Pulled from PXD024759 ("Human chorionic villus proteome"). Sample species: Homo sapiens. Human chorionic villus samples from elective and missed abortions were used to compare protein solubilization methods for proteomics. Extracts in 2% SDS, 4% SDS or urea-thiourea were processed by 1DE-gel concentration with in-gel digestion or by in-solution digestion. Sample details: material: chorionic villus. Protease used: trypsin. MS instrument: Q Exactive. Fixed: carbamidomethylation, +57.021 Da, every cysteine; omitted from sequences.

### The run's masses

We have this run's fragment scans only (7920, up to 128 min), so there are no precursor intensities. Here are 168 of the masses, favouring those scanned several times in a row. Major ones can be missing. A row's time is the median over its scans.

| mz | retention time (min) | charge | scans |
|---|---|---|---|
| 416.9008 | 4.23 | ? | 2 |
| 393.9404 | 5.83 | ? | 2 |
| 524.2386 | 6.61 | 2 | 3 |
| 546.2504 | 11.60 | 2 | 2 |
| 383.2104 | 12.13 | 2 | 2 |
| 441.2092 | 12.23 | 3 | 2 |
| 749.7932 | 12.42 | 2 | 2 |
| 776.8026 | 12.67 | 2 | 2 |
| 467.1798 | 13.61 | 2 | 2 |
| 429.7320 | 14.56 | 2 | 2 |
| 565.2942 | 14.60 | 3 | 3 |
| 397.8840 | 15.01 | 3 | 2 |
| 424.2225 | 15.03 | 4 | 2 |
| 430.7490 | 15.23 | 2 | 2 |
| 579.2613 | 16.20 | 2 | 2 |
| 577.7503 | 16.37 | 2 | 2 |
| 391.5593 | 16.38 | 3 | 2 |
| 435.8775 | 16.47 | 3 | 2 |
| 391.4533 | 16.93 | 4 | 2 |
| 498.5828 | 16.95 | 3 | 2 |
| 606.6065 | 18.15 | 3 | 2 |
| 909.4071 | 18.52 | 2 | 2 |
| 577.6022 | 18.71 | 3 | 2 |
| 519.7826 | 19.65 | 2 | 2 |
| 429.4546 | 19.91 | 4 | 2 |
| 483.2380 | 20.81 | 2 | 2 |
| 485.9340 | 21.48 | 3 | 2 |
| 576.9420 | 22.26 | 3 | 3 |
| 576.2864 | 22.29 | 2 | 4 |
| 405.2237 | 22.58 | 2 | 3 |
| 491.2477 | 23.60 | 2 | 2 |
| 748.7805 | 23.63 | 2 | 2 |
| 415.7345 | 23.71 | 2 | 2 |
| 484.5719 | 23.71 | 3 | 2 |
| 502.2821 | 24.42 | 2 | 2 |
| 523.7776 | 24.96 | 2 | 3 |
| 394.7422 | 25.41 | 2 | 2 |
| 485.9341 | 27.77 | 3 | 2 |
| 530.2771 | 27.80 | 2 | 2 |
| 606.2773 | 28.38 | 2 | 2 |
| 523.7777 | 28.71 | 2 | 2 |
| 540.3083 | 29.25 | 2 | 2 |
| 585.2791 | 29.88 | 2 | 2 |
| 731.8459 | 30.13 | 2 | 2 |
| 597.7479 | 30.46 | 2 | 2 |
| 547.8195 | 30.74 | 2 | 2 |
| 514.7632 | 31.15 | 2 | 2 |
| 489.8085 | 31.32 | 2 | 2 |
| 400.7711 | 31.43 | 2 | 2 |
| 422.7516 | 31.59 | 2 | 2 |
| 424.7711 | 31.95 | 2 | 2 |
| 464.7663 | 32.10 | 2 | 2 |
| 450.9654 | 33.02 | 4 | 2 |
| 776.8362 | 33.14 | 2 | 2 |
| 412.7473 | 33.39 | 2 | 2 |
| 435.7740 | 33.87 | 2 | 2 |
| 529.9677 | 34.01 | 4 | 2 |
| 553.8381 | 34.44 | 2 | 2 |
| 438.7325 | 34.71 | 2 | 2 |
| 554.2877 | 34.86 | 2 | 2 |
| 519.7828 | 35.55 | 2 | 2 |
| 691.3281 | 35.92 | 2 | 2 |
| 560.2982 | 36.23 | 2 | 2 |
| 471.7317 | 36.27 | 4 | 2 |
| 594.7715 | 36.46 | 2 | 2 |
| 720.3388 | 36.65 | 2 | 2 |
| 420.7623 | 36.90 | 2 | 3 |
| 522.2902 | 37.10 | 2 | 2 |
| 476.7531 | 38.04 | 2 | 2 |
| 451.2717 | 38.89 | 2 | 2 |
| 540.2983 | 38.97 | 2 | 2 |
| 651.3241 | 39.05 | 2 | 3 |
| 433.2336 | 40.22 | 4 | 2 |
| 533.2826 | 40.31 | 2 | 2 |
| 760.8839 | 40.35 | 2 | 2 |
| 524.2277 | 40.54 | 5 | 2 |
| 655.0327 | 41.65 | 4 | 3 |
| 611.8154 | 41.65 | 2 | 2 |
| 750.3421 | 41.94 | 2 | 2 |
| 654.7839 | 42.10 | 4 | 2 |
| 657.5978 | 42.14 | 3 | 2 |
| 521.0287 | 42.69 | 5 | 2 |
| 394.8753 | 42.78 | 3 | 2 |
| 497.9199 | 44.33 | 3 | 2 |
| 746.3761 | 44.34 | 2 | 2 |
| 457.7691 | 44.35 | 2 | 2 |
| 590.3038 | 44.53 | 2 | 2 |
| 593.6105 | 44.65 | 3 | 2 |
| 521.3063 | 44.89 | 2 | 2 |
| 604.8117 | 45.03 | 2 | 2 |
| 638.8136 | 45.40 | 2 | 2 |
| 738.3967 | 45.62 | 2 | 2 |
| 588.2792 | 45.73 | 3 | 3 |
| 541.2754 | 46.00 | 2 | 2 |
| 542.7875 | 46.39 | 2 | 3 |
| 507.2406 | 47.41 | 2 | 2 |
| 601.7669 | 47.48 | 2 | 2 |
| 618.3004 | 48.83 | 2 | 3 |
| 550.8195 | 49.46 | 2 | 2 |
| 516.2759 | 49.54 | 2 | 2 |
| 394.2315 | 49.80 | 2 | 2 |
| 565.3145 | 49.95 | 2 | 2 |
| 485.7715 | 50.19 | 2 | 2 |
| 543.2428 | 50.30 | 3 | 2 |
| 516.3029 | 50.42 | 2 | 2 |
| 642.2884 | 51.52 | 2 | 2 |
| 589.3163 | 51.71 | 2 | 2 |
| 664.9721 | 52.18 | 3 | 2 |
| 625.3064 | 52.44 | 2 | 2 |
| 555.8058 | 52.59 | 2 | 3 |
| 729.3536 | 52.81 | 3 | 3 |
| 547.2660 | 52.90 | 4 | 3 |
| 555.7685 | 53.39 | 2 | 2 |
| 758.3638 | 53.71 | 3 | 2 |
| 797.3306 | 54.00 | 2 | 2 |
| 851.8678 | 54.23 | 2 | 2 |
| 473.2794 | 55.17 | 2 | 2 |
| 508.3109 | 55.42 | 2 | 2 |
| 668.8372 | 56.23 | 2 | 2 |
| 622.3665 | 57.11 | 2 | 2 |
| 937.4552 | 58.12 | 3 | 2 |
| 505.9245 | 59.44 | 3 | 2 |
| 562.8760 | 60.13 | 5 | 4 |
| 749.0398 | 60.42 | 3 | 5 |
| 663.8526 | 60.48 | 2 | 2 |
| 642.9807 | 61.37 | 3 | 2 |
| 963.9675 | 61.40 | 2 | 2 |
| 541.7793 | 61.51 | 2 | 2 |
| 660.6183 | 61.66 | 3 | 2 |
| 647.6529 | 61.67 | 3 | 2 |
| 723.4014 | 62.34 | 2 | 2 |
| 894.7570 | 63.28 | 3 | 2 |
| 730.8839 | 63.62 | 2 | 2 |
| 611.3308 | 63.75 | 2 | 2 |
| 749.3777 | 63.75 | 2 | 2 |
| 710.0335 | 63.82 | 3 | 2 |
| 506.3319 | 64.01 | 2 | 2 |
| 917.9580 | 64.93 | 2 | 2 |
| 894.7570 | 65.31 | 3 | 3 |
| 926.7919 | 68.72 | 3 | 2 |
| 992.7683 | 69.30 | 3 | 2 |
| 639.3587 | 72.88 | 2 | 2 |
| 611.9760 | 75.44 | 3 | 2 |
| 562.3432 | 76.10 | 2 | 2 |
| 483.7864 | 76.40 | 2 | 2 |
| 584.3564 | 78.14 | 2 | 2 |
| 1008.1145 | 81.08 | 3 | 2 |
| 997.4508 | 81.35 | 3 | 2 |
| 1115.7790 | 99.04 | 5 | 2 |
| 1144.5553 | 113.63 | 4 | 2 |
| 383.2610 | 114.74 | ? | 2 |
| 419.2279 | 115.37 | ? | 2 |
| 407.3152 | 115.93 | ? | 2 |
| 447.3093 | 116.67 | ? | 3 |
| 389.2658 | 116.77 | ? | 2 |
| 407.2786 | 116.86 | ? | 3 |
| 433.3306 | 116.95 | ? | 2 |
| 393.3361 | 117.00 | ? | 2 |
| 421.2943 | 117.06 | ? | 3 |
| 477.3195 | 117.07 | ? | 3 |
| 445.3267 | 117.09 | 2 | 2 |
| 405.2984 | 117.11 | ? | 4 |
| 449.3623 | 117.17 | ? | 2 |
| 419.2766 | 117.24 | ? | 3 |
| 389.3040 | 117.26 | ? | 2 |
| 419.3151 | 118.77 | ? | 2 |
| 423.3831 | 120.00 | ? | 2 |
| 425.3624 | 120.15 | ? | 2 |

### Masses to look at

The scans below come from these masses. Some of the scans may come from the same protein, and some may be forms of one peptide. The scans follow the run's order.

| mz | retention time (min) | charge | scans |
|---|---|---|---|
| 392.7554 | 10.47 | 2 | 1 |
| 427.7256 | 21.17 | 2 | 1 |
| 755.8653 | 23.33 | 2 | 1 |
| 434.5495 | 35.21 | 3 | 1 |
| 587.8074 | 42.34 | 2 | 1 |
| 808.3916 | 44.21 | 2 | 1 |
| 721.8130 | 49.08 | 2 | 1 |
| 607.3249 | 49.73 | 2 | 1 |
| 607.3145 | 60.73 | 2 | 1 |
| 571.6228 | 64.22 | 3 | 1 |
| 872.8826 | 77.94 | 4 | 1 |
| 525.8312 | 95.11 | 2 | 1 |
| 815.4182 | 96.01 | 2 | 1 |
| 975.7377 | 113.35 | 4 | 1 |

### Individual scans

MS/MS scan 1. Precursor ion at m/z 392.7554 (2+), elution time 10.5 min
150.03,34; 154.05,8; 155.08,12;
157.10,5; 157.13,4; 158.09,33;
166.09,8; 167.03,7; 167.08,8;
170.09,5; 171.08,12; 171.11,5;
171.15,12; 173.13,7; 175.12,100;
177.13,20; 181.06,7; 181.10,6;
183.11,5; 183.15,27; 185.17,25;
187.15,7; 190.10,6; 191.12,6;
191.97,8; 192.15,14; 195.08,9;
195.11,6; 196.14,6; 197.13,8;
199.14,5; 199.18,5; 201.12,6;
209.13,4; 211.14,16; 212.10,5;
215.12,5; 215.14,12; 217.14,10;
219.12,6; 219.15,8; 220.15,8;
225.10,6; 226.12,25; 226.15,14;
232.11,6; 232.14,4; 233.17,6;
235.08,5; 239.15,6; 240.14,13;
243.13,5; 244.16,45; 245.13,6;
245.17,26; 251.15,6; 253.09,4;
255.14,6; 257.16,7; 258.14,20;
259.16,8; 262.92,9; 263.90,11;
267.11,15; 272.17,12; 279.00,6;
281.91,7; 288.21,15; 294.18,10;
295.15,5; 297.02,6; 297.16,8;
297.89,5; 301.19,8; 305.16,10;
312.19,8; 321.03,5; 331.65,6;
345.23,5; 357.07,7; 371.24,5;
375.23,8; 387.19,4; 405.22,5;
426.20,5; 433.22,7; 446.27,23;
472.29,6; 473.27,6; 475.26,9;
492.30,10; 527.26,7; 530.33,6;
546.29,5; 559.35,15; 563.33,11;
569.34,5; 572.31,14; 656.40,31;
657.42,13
Candidate: KPLLTGR
Probability: 95%
What each peak is: 158.09: y1-NH3, 175.12: y1, 209.13: b2-NH3, 215.12: y2-NH3, 226.15: b2, 232.14: y2, 446.27: y4, 559.35: y5, 656.40: y6

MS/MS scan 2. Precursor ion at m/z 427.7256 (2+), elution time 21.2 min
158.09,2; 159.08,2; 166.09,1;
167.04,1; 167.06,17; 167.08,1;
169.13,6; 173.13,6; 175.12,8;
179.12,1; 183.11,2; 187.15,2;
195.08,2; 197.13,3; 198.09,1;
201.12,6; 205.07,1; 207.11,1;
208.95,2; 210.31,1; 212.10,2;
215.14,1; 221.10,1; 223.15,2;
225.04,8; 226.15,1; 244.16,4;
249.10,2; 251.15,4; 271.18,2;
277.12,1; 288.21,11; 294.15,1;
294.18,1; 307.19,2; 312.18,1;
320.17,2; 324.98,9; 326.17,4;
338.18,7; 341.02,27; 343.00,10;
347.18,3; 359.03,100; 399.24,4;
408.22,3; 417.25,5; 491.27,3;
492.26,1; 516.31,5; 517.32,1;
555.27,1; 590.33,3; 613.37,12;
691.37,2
Candidate: VTVM[+15.9949]GGFK
Probability: 90%
What each peak is: 173.13: a2, 183.11: b2-H2O, 201.12: b2, 294.18: y2, 408.22: y4, 555.27: y5, 590.33: y6-CH4SO

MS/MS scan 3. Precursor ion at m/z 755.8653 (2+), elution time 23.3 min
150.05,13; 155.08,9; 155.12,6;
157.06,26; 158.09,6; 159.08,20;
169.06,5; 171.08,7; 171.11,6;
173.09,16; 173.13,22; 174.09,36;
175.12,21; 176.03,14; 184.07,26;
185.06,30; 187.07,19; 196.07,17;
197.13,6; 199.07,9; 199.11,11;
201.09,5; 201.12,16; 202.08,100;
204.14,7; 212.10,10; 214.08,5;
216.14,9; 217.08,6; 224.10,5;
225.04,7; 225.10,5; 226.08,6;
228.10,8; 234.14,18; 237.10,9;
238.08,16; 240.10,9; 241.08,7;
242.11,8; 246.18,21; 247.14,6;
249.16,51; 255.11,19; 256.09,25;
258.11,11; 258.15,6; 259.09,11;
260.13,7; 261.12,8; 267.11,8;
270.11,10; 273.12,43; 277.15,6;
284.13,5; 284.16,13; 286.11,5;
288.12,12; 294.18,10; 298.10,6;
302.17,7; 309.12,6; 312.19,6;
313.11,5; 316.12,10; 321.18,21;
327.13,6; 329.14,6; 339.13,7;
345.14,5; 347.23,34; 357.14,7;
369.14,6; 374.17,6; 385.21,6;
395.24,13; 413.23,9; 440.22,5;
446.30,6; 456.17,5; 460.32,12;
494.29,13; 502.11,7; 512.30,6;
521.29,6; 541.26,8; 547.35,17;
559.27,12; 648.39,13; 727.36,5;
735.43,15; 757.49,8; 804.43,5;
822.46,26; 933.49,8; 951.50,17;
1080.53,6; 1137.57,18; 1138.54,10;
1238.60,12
Candidate: NSATGEESSTSLTVK
Probability: 99%
What each peak is: 174.09: a2, 184.07: b2-H2O, 185.06: b2-NH3, 202.08: b2, 242.11: internal-SAT-H2O, 246.18: y2, 255.11: b3-H2O, 256.09: b3-NH3, 260.13: internal-SAT, 270.11: internal-TGE-H2O, 273.12: b3, 284.16: internal-TSL-H2O, 288.12: internal-TGE, 302.17: internal-TSL, 316.12: internal-GEE, 347.23: y3, 357.14: b4-NH3, 374.17: b4, 460.32: y4, 547.35: y5, 648.39: y6, 735.43: y7, 804.43: y8-H2O, 822.46: y8, 933.49: y9-H2O, 951.50: y9, 1080.53: y10, 1137.57: y11, 1238.60: y12

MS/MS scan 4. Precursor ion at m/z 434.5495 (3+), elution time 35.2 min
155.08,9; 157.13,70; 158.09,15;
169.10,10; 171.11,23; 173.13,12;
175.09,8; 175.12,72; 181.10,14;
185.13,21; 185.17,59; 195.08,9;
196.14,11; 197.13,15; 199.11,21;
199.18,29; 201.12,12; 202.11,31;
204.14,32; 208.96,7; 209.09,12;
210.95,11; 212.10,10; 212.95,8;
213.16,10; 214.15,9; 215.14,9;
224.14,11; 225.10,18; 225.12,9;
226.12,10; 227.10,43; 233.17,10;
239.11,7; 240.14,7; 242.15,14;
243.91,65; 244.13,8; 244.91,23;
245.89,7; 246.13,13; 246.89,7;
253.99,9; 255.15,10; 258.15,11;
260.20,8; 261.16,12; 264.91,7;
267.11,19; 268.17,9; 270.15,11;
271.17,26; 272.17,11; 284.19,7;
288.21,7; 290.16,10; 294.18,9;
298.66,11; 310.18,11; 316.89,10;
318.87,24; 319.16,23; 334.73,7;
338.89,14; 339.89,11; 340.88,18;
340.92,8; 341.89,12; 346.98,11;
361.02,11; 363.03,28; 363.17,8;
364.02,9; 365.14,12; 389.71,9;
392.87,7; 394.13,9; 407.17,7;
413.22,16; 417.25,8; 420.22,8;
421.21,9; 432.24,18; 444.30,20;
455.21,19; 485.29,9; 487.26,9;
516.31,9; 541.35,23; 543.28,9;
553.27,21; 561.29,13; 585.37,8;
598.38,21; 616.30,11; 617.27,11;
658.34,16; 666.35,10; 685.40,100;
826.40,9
Candidate: IQTSGEPDVAER
Probability: 60%
What each peak is: 158.09: y1-NH3, 175.12: y1, 214.15: a2, 224.14: b2-H2O, 225.12: b2-NH3, 242.15: b2, 487.26: b5, 616.30: b6

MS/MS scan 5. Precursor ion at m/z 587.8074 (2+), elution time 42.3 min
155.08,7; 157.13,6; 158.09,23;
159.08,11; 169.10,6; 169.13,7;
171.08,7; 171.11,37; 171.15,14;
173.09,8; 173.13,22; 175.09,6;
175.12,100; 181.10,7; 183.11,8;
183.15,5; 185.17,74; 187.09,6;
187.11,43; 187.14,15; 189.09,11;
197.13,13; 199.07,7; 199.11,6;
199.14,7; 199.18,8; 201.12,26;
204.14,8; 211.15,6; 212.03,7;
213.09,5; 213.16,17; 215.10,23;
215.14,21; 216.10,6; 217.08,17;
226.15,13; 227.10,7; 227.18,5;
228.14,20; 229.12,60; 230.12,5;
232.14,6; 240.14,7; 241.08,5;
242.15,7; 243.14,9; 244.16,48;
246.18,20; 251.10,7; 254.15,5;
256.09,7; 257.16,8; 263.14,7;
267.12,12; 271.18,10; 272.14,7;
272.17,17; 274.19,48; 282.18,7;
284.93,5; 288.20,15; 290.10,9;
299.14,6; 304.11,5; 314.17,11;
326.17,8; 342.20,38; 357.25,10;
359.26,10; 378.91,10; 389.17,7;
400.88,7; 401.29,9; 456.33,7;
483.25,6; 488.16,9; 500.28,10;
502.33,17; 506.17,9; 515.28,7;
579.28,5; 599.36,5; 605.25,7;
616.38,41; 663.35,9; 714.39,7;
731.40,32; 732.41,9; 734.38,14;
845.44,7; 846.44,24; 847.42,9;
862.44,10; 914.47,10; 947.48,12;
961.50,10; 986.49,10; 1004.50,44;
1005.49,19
Candidate: GLGTDDNTLIR
Probability: 99%
What each peak is: 158.09: y1-NH3, 171.11: b2, 175.12: y1, 228.14: b3, 271.18: y2-NH3, 288.20: y2, 401.29: y3, 502.33: y4, 599.36: y5-NH3, 616.38: y5, 714.39: y6-NH3, 731.40: y6, 846.44: y7, 947.48: y8, 986.49: y9-H2O, 1004.50: y9

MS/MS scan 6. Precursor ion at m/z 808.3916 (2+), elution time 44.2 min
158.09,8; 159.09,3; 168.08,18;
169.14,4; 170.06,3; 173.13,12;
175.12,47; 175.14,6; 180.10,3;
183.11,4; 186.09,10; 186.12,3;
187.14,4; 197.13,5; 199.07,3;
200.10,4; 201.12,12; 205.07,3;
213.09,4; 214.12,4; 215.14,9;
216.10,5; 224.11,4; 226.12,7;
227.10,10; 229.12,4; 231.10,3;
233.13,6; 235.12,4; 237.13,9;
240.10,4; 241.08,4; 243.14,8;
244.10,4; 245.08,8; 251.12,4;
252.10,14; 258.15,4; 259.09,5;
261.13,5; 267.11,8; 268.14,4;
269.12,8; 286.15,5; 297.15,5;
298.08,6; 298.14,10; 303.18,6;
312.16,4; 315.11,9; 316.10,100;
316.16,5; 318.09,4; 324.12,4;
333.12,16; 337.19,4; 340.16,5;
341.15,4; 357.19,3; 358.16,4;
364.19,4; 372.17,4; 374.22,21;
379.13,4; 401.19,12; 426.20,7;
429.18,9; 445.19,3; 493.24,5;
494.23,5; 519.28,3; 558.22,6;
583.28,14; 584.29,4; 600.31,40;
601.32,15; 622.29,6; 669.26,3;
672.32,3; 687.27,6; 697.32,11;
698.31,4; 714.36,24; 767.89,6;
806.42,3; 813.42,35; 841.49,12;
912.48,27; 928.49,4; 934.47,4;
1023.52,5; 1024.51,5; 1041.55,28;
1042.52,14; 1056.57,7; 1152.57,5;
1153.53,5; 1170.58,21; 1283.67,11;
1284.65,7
Candidate: QGM[+15.9949]LEEVVNPEAQR
Probability: 99%
What each peak is: 158.09: a2, 168.08: b2-H2O, 175.12: y1, 186.09: b2, 186.12: internal-VN-CO, 200.10: internal-AQ, 201.12: internal-EV-CO, 205.07: internal-GM[+15.9949], 214.12: internal-VN, 215.14: internal-LE-CO, 227.10: internal-PE, 229.12: internal-EV, 231.10: internal-EE-CO, 233.13: internal-M[+15.9949]L-CO, 241.08: internal-EE-H2O, 243.14: internal-LE, 259.09: internal-EE, 261.13: internal-M[+15.9949]L, 269.12: b3-CH4SO, 286.15: y2-NH3, 298.14: internal-PEA, 303.18: y2, 315.11: b3-H2O, 316.10: b3-NH3, 333.12: b3, 341.15: internal-NPE, 357.19: y3-NH3, 358.16: internal-EEV, 374.22: y3, 426.20: internal-PEAQ, 429.18: b4-NH3, 558.22: b5-NH3, 583.28: y5-NH3, 600.31: y5, 687.27: b6-NH3, 697.32: y6-NH3, 714.36: y6, 813.42: y7, 912.48: y8, 1023.52: y9-H2O, 1024.51: y9-NH3, 1041.55: y9, 1152.57: y10-H2O, 1153.53: y10-NH3, 1170.58: y10, 1283.67: y11

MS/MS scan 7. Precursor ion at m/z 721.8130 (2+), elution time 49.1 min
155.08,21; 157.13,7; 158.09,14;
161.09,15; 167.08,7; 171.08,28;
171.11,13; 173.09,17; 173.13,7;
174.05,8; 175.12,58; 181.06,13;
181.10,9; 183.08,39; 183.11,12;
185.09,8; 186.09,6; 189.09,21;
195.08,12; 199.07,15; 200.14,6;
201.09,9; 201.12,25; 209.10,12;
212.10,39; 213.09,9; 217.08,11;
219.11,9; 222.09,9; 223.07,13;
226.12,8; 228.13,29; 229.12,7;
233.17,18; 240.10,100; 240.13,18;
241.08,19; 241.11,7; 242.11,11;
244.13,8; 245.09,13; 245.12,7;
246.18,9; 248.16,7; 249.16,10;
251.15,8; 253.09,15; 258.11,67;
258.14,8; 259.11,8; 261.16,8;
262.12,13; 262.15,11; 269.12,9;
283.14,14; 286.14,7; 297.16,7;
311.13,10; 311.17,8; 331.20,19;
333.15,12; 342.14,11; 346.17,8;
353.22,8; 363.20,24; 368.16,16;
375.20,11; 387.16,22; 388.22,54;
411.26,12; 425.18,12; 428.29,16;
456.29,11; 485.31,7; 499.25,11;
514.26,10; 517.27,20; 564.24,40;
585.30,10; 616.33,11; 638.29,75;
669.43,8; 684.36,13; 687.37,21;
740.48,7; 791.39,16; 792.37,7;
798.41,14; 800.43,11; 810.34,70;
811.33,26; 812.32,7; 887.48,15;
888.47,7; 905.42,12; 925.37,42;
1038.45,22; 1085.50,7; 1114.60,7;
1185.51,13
Candidate: EQFLDGDGW[+31.9898]TSR
Probability: 90%
What each peak is: 158.09: y1-NH3, 175.12: y1, 240.10: b2-H2O, 241.08: b2-NH3, 245.12: y2-NH3, 258.11: b2, 262.15: y2, 286.14: internal-LDG, 346.17: y3-NH3, 363.20: y3, 368.16: y6-H2O++, 387.16: b3-H2O, 564.24: y4-NH3, 638.29: y5, 810.34: y7, 925.37: y8, 1038.45: y9, 1185.51: y10

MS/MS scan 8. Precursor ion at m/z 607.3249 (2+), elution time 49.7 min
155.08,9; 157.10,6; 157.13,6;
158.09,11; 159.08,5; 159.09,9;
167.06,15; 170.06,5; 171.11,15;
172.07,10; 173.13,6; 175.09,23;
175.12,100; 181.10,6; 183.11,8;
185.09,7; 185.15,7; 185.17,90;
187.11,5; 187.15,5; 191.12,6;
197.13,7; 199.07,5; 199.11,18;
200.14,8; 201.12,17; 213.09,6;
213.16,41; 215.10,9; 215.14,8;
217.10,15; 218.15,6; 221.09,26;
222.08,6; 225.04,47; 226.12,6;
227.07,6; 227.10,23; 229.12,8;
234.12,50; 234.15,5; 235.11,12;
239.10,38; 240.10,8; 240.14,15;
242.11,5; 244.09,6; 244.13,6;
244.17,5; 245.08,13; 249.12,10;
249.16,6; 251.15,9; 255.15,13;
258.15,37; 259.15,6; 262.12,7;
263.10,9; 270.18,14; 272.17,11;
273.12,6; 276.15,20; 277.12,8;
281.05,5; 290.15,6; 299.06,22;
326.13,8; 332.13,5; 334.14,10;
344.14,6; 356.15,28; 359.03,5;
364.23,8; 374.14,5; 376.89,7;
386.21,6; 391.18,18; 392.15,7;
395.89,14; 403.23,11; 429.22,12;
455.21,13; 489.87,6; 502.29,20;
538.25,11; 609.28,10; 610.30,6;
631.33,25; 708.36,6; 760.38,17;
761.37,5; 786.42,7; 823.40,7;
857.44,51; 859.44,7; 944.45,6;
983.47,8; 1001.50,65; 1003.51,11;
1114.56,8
Candidate: VLGSPEEVLDR
Probability: 99%
What each peak is: 158.09: y1-NH3, 175.12: y1, 185.17: a2, 213.16: b2, 240.14: internal-LGS-H2O, 242.11: internal-GSP, 258.15: internal-LGS, 270.18: b3, 273.12: y2-NH3, 290.15: y2, 356.15: internal-PEE, 386.21: y3-NH3, 403.23: y3, 429.22: y7++, 502.29: y4, 631.33: y5, 760.38: y6, 857.44: y7, 944.45: y8, 983.47: y9-H2O, 1001.50: y9, 1114.56: y10

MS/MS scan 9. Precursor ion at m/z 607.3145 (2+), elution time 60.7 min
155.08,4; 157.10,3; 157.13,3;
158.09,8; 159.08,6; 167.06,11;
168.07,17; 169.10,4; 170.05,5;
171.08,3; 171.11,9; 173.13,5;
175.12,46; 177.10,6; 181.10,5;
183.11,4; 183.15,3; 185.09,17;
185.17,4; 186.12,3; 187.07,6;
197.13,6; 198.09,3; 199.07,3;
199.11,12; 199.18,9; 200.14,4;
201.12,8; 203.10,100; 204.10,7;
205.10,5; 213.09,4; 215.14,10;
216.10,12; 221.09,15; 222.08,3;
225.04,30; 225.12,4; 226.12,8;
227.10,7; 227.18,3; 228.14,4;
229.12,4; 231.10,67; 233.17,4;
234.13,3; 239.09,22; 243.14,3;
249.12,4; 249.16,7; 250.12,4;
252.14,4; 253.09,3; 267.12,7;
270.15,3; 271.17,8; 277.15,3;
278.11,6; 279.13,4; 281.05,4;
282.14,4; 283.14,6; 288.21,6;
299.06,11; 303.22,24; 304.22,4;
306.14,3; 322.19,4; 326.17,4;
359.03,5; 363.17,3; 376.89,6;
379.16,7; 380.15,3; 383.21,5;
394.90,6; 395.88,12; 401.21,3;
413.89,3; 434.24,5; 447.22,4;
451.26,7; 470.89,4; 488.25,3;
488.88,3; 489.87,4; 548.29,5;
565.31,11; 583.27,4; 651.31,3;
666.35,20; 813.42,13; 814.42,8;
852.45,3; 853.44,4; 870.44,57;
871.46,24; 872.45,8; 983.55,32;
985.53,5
Candidate: TELGFTNYIR
Probability: 99%
What each peak is: 158.09: y1-NH3, 171.11: internal-LG, 175.12: y1, 177.10: internal-GF-CO, 198.09: internal-TN-H2O, 203.10: a2, 204.10: a2 isotope, 205.10: internal-GF, 213.09: b2-H2O, 216.10: internal-TN, 231.10: b2, 249.12: internal-FT, 249.16: internal-YI-CO, 250.12: internal-NY-CO, 271.17: y2-NH3, 277.15: internal-YI, 278.11: internal-NY, 288.21: y2, 306.14: internal-GFT, 326.17: b3-H2O, 363.17: internal-FTN, 379.16: internal-TNY, 434.24: y3-NH3, 447.22: internal-ELGF, 451.26: y3, 548.29: y4-NH3, 565.31: y4, 666.35: y5, 813.42: y6, 870.44: y7

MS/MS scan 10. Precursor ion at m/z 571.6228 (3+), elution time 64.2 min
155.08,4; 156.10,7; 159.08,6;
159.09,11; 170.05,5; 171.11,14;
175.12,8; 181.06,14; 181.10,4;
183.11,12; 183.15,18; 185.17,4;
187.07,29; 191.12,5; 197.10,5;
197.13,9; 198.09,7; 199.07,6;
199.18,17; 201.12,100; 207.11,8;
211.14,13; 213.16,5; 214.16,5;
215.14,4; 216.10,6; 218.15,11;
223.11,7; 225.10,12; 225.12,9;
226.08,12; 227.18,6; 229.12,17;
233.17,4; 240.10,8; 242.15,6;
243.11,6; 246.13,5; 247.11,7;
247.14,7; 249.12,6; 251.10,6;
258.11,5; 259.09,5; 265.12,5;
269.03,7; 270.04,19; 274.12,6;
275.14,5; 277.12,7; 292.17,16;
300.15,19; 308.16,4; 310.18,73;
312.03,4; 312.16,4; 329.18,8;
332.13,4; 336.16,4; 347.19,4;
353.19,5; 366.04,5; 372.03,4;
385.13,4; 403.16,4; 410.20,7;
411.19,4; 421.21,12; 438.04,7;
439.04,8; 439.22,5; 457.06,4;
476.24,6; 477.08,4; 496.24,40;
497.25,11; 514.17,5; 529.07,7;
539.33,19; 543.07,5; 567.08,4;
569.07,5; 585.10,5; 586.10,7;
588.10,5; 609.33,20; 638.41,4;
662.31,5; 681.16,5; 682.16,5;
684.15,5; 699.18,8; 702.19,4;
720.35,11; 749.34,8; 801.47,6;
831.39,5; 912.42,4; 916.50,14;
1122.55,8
Candidate: DLAYKPLYSWEEAK
Probability: 99%
What each peak is: 159.09: immonium W, 201.12: a2, 218.15: y2, 229.12: b2, 300.15: b3, 329.18: y3-H2O, 347.19: y3, 403.16: internal-SWE, 476.24: y4, 662.31: y5, 749.34: y6, 912.42: y7, 1122.55: y9

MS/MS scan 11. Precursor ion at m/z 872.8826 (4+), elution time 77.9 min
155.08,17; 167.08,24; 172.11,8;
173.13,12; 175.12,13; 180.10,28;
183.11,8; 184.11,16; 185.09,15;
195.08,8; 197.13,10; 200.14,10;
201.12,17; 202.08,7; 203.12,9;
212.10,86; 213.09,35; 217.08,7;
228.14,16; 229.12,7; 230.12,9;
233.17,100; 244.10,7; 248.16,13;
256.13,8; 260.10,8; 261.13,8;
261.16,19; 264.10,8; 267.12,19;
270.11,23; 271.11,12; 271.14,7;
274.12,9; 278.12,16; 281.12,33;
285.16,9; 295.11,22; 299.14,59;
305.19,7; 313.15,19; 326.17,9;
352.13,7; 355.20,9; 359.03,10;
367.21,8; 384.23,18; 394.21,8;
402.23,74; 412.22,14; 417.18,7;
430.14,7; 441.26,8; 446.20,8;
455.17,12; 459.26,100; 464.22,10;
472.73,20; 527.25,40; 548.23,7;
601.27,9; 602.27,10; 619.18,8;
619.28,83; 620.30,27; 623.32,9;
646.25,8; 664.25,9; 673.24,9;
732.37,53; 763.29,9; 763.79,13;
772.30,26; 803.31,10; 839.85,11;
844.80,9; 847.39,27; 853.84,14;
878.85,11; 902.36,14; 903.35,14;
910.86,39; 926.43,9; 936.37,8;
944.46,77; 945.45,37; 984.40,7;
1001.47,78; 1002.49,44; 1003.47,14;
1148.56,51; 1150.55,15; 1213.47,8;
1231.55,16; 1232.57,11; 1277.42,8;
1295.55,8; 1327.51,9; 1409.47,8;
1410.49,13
Candidate: LFPNSLDQTDM[+15.9949]HGDSEYNIM[+15.9949]FGPDICGPGTK
Probability: 90%
What each peak is: 212.10: internal-GPG, 233.17: a2, 248.16: y2, 256.13: internal-PGT, 261.16: b2, 270.11: internal-GPD, 299.14: internal-PNS, 305.19: y3, 313.15: internal-GPGT, 326.17: internal-PDI, 352.13: internal-M[+15.9949]FG, 384.23: y4-H2O, 402.23: y4, 412.22: internal-PNSL, 417.18: internal-FGPD, 446.20: internal-FPNS, 459.26: y5, 464.22: y9-NH3++, 472.73: y9++, 527.25: internal-PNSLD, 601.27: y6-H2O, 602.27: y6-NH3, 619.28: y6, 732.37: y7, 847.39: y8, 926.43: y9-H2O, 944.46: y9, 1001.47: y10, 1148.56: y11

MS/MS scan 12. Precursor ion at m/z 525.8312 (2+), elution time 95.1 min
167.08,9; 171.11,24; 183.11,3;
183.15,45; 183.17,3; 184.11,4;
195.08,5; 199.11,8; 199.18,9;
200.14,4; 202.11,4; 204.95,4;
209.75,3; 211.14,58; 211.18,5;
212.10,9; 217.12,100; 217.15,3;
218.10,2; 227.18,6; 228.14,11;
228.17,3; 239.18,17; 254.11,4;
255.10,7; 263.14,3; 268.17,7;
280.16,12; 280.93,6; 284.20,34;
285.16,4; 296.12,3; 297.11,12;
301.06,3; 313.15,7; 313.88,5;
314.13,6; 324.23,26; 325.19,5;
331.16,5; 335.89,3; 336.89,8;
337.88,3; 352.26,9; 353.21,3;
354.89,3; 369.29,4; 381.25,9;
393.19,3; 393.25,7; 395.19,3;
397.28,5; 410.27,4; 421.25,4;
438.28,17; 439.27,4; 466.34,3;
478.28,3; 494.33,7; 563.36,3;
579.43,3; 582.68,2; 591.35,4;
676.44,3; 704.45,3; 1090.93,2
Candidate: IGLLPLLNPT
Probability: 99%
What each peak is: 171.11: b2, 199.11: y2-H2O, 217.12: y2, 284.20: b3, 313.15: y3-H2O, 314.13: y3-NH3, 324.23: internal-LLP, 325.19: internal-LNP, 331.16: y3, 381.25: internal-GLLP, 397.28: b4, 494.33: b5

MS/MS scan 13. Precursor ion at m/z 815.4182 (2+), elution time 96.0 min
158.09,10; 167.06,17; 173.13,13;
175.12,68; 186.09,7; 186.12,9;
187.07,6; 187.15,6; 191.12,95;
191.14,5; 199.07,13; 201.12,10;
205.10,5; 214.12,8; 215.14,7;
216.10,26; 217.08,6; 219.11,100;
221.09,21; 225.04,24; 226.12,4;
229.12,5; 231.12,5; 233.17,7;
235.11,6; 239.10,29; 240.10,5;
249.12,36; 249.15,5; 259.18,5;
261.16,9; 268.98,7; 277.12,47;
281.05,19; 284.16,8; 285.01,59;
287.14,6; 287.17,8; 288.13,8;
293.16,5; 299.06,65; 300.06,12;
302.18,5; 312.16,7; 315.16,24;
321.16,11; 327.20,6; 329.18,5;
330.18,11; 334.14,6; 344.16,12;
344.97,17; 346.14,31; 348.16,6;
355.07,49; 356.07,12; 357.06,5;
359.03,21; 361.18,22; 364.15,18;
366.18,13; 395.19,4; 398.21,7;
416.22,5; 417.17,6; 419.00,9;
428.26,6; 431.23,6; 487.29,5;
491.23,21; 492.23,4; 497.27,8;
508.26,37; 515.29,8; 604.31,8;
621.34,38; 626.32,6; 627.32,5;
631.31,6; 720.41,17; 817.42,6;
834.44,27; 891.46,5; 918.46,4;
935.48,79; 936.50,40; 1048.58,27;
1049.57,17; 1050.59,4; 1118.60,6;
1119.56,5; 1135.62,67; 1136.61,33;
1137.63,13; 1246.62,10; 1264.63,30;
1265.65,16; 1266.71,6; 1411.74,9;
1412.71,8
Candidate: FAFESITNVIFGER
Probability: 99%
What each peak is: 158.09: y1-NH3, 173.13: internal-SI-CO, 175.12: y1, 186.12: internal-NV-CO, 187.07: internal-GE, 187.15: internal-IT-CO, 191.12: a2, 199.07: internal-ES-H2O, 201.12: internal-SI, 205.10: internal-FG, 214.12: internal-NV, 215.14: internal-IT, 216.10: internal-TN, 217.08: internal-ES, 219.11: b2, 233.17: internal-IF-CO, 249.12: internal-FE-CO, 261.16: internal-IF, 277.12: internal-FE, 287.14: y2-NH3, 315.16: internal-TNV, 327.20: internal-NVI, 329.18: internal-ITN, 334.14: internal-FGE, 344.16: y3-NH3, 346.14: internal-FES-H2O, 361.18: y3, 364.15: internal-FES, 366.18: b3, 416.22: internal-SITN, 491.23: y4-NH3, 508.26: y4, 604.31: y5-NH3, 621.34: y5, 720.41: y6, 817.42: y7-NH3, 834.44: y7, 918.46: y8-NH3, 935.48: y8, 1048.58: y9, 1118.60: y10-NH3, 1135.62: y10, 1246.62: y11-H2O, 1264.63: y11, 1411.74: y12

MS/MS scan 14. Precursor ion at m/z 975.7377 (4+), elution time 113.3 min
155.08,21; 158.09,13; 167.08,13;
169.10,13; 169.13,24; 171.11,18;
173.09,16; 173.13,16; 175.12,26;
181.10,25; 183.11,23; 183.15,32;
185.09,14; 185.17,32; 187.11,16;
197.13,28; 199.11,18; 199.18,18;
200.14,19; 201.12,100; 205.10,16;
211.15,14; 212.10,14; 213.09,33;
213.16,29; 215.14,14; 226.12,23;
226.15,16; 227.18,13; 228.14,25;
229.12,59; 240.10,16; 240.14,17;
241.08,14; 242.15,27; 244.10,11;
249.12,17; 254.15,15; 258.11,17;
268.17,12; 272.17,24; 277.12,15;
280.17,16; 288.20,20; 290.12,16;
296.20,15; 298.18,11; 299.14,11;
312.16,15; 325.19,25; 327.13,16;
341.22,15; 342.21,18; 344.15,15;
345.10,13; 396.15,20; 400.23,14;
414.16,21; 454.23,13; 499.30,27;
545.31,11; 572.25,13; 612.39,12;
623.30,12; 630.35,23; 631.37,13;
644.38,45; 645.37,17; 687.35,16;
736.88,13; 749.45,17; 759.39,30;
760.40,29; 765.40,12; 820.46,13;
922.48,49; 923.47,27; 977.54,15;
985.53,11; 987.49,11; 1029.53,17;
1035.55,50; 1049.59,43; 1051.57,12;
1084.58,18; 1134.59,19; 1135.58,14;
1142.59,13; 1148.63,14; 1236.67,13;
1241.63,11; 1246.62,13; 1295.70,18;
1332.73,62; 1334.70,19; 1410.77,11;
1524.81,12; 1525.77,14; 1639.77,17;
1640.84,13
Candidate: DLIDDLKSELSGNFEQVIVGM[+15.9949]M[+15.9949]TPTVLYDVQELR
Probability: 90%
What each peak is: 158.09: y1-NH3, 175.12: y1, 201.12: a2, 229.12: b2, 280.17: internal-PTV-H2O, 288.20: y2, 298.18: internal-PTV, 342.21: b3, 545.31: y4, 572.25: b5, 644.38: y5, 759.39: y6, 922.48: y7, 1029.53: b9, 1035.55: y8, 1134.59: y9, 1142.59: b10, 1241.63: y21-H2O++, 1332.73: y11

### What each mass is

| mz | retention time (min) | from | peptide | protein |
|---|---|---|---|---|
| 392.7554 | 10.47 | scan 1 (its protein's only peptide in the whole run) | KPLLTGR | CYP2U1 (rests on one peptide) |
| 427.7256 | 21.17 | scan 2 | VTVM[+15.9949]GGFK | CGA |
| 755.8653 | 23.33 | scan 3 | NSATGEESSTSLTVK | PSG2 |
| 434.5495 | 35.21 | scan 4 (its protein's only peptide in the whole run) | IQTSGEPDVAER (uncertain) | SHCBP1, if the peptide is right (rests on one peptide) |
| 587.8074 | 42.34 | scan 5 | GLGTDDNTLIR | ANXA4 |
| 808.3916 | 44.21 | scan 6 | QGM[+15.9949]LEEVVNPEAQR | CYP11A1 |
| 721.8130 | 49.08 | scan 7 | EQFLDGDGW[+31.9898]TSR | CALR |
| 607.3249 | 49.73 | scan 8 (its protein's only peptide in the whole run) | VLGSPEEVLDR | HSD17B1 (rests on one peptide) |
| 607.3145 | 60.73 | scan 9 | TELGFTNYIR | PDIA5 |
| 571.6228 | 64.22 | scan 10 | DLAYKPLYSWEEAK | HSD3B1 (or a close relative) |
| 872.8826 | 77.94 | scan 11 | LFPNSLDQTDM[+15.9949]HGDSEYNIM[+15.9949]FGPDICGPGTK | CALR |
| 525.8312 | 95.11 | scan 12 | IGLLPLLNPT | PSG2 |
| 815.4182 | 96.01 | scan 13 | FAFESITNVIFGER | CYP11A1 |
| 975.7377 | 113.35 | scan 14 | DLIDDLKSELSGNFEQVIVGM[+15.9949]M[+15.9949]TPTVLYDVQELR | ANXA4 |

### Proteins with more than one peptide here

- Scans 3 and 12: 2 peptides of Pregnancy-specific beta-1-glycoprotein 2 (PSG2, P11465). These scans cover residues 305-319 and 326-335 of its 335 residues.
- Scans 5 and 14: 2 peptides of Annexin A4 (ANXA4, P09525). These scans cover residues 63-96 and 260-270 of its 319 residues.
- Scans 6 and 13: 2 peptides of Cholesterol side-chain cleavage enzyme, mitochondrial (CYP11A1, P05108). These scans cover residues 205-232 of its 521 residues.
- Scans 7 and 11: 2 peptides of Calreticulin (CALR, P27797). These scans cover residues 25-36 and 112-142 of its 417 residues.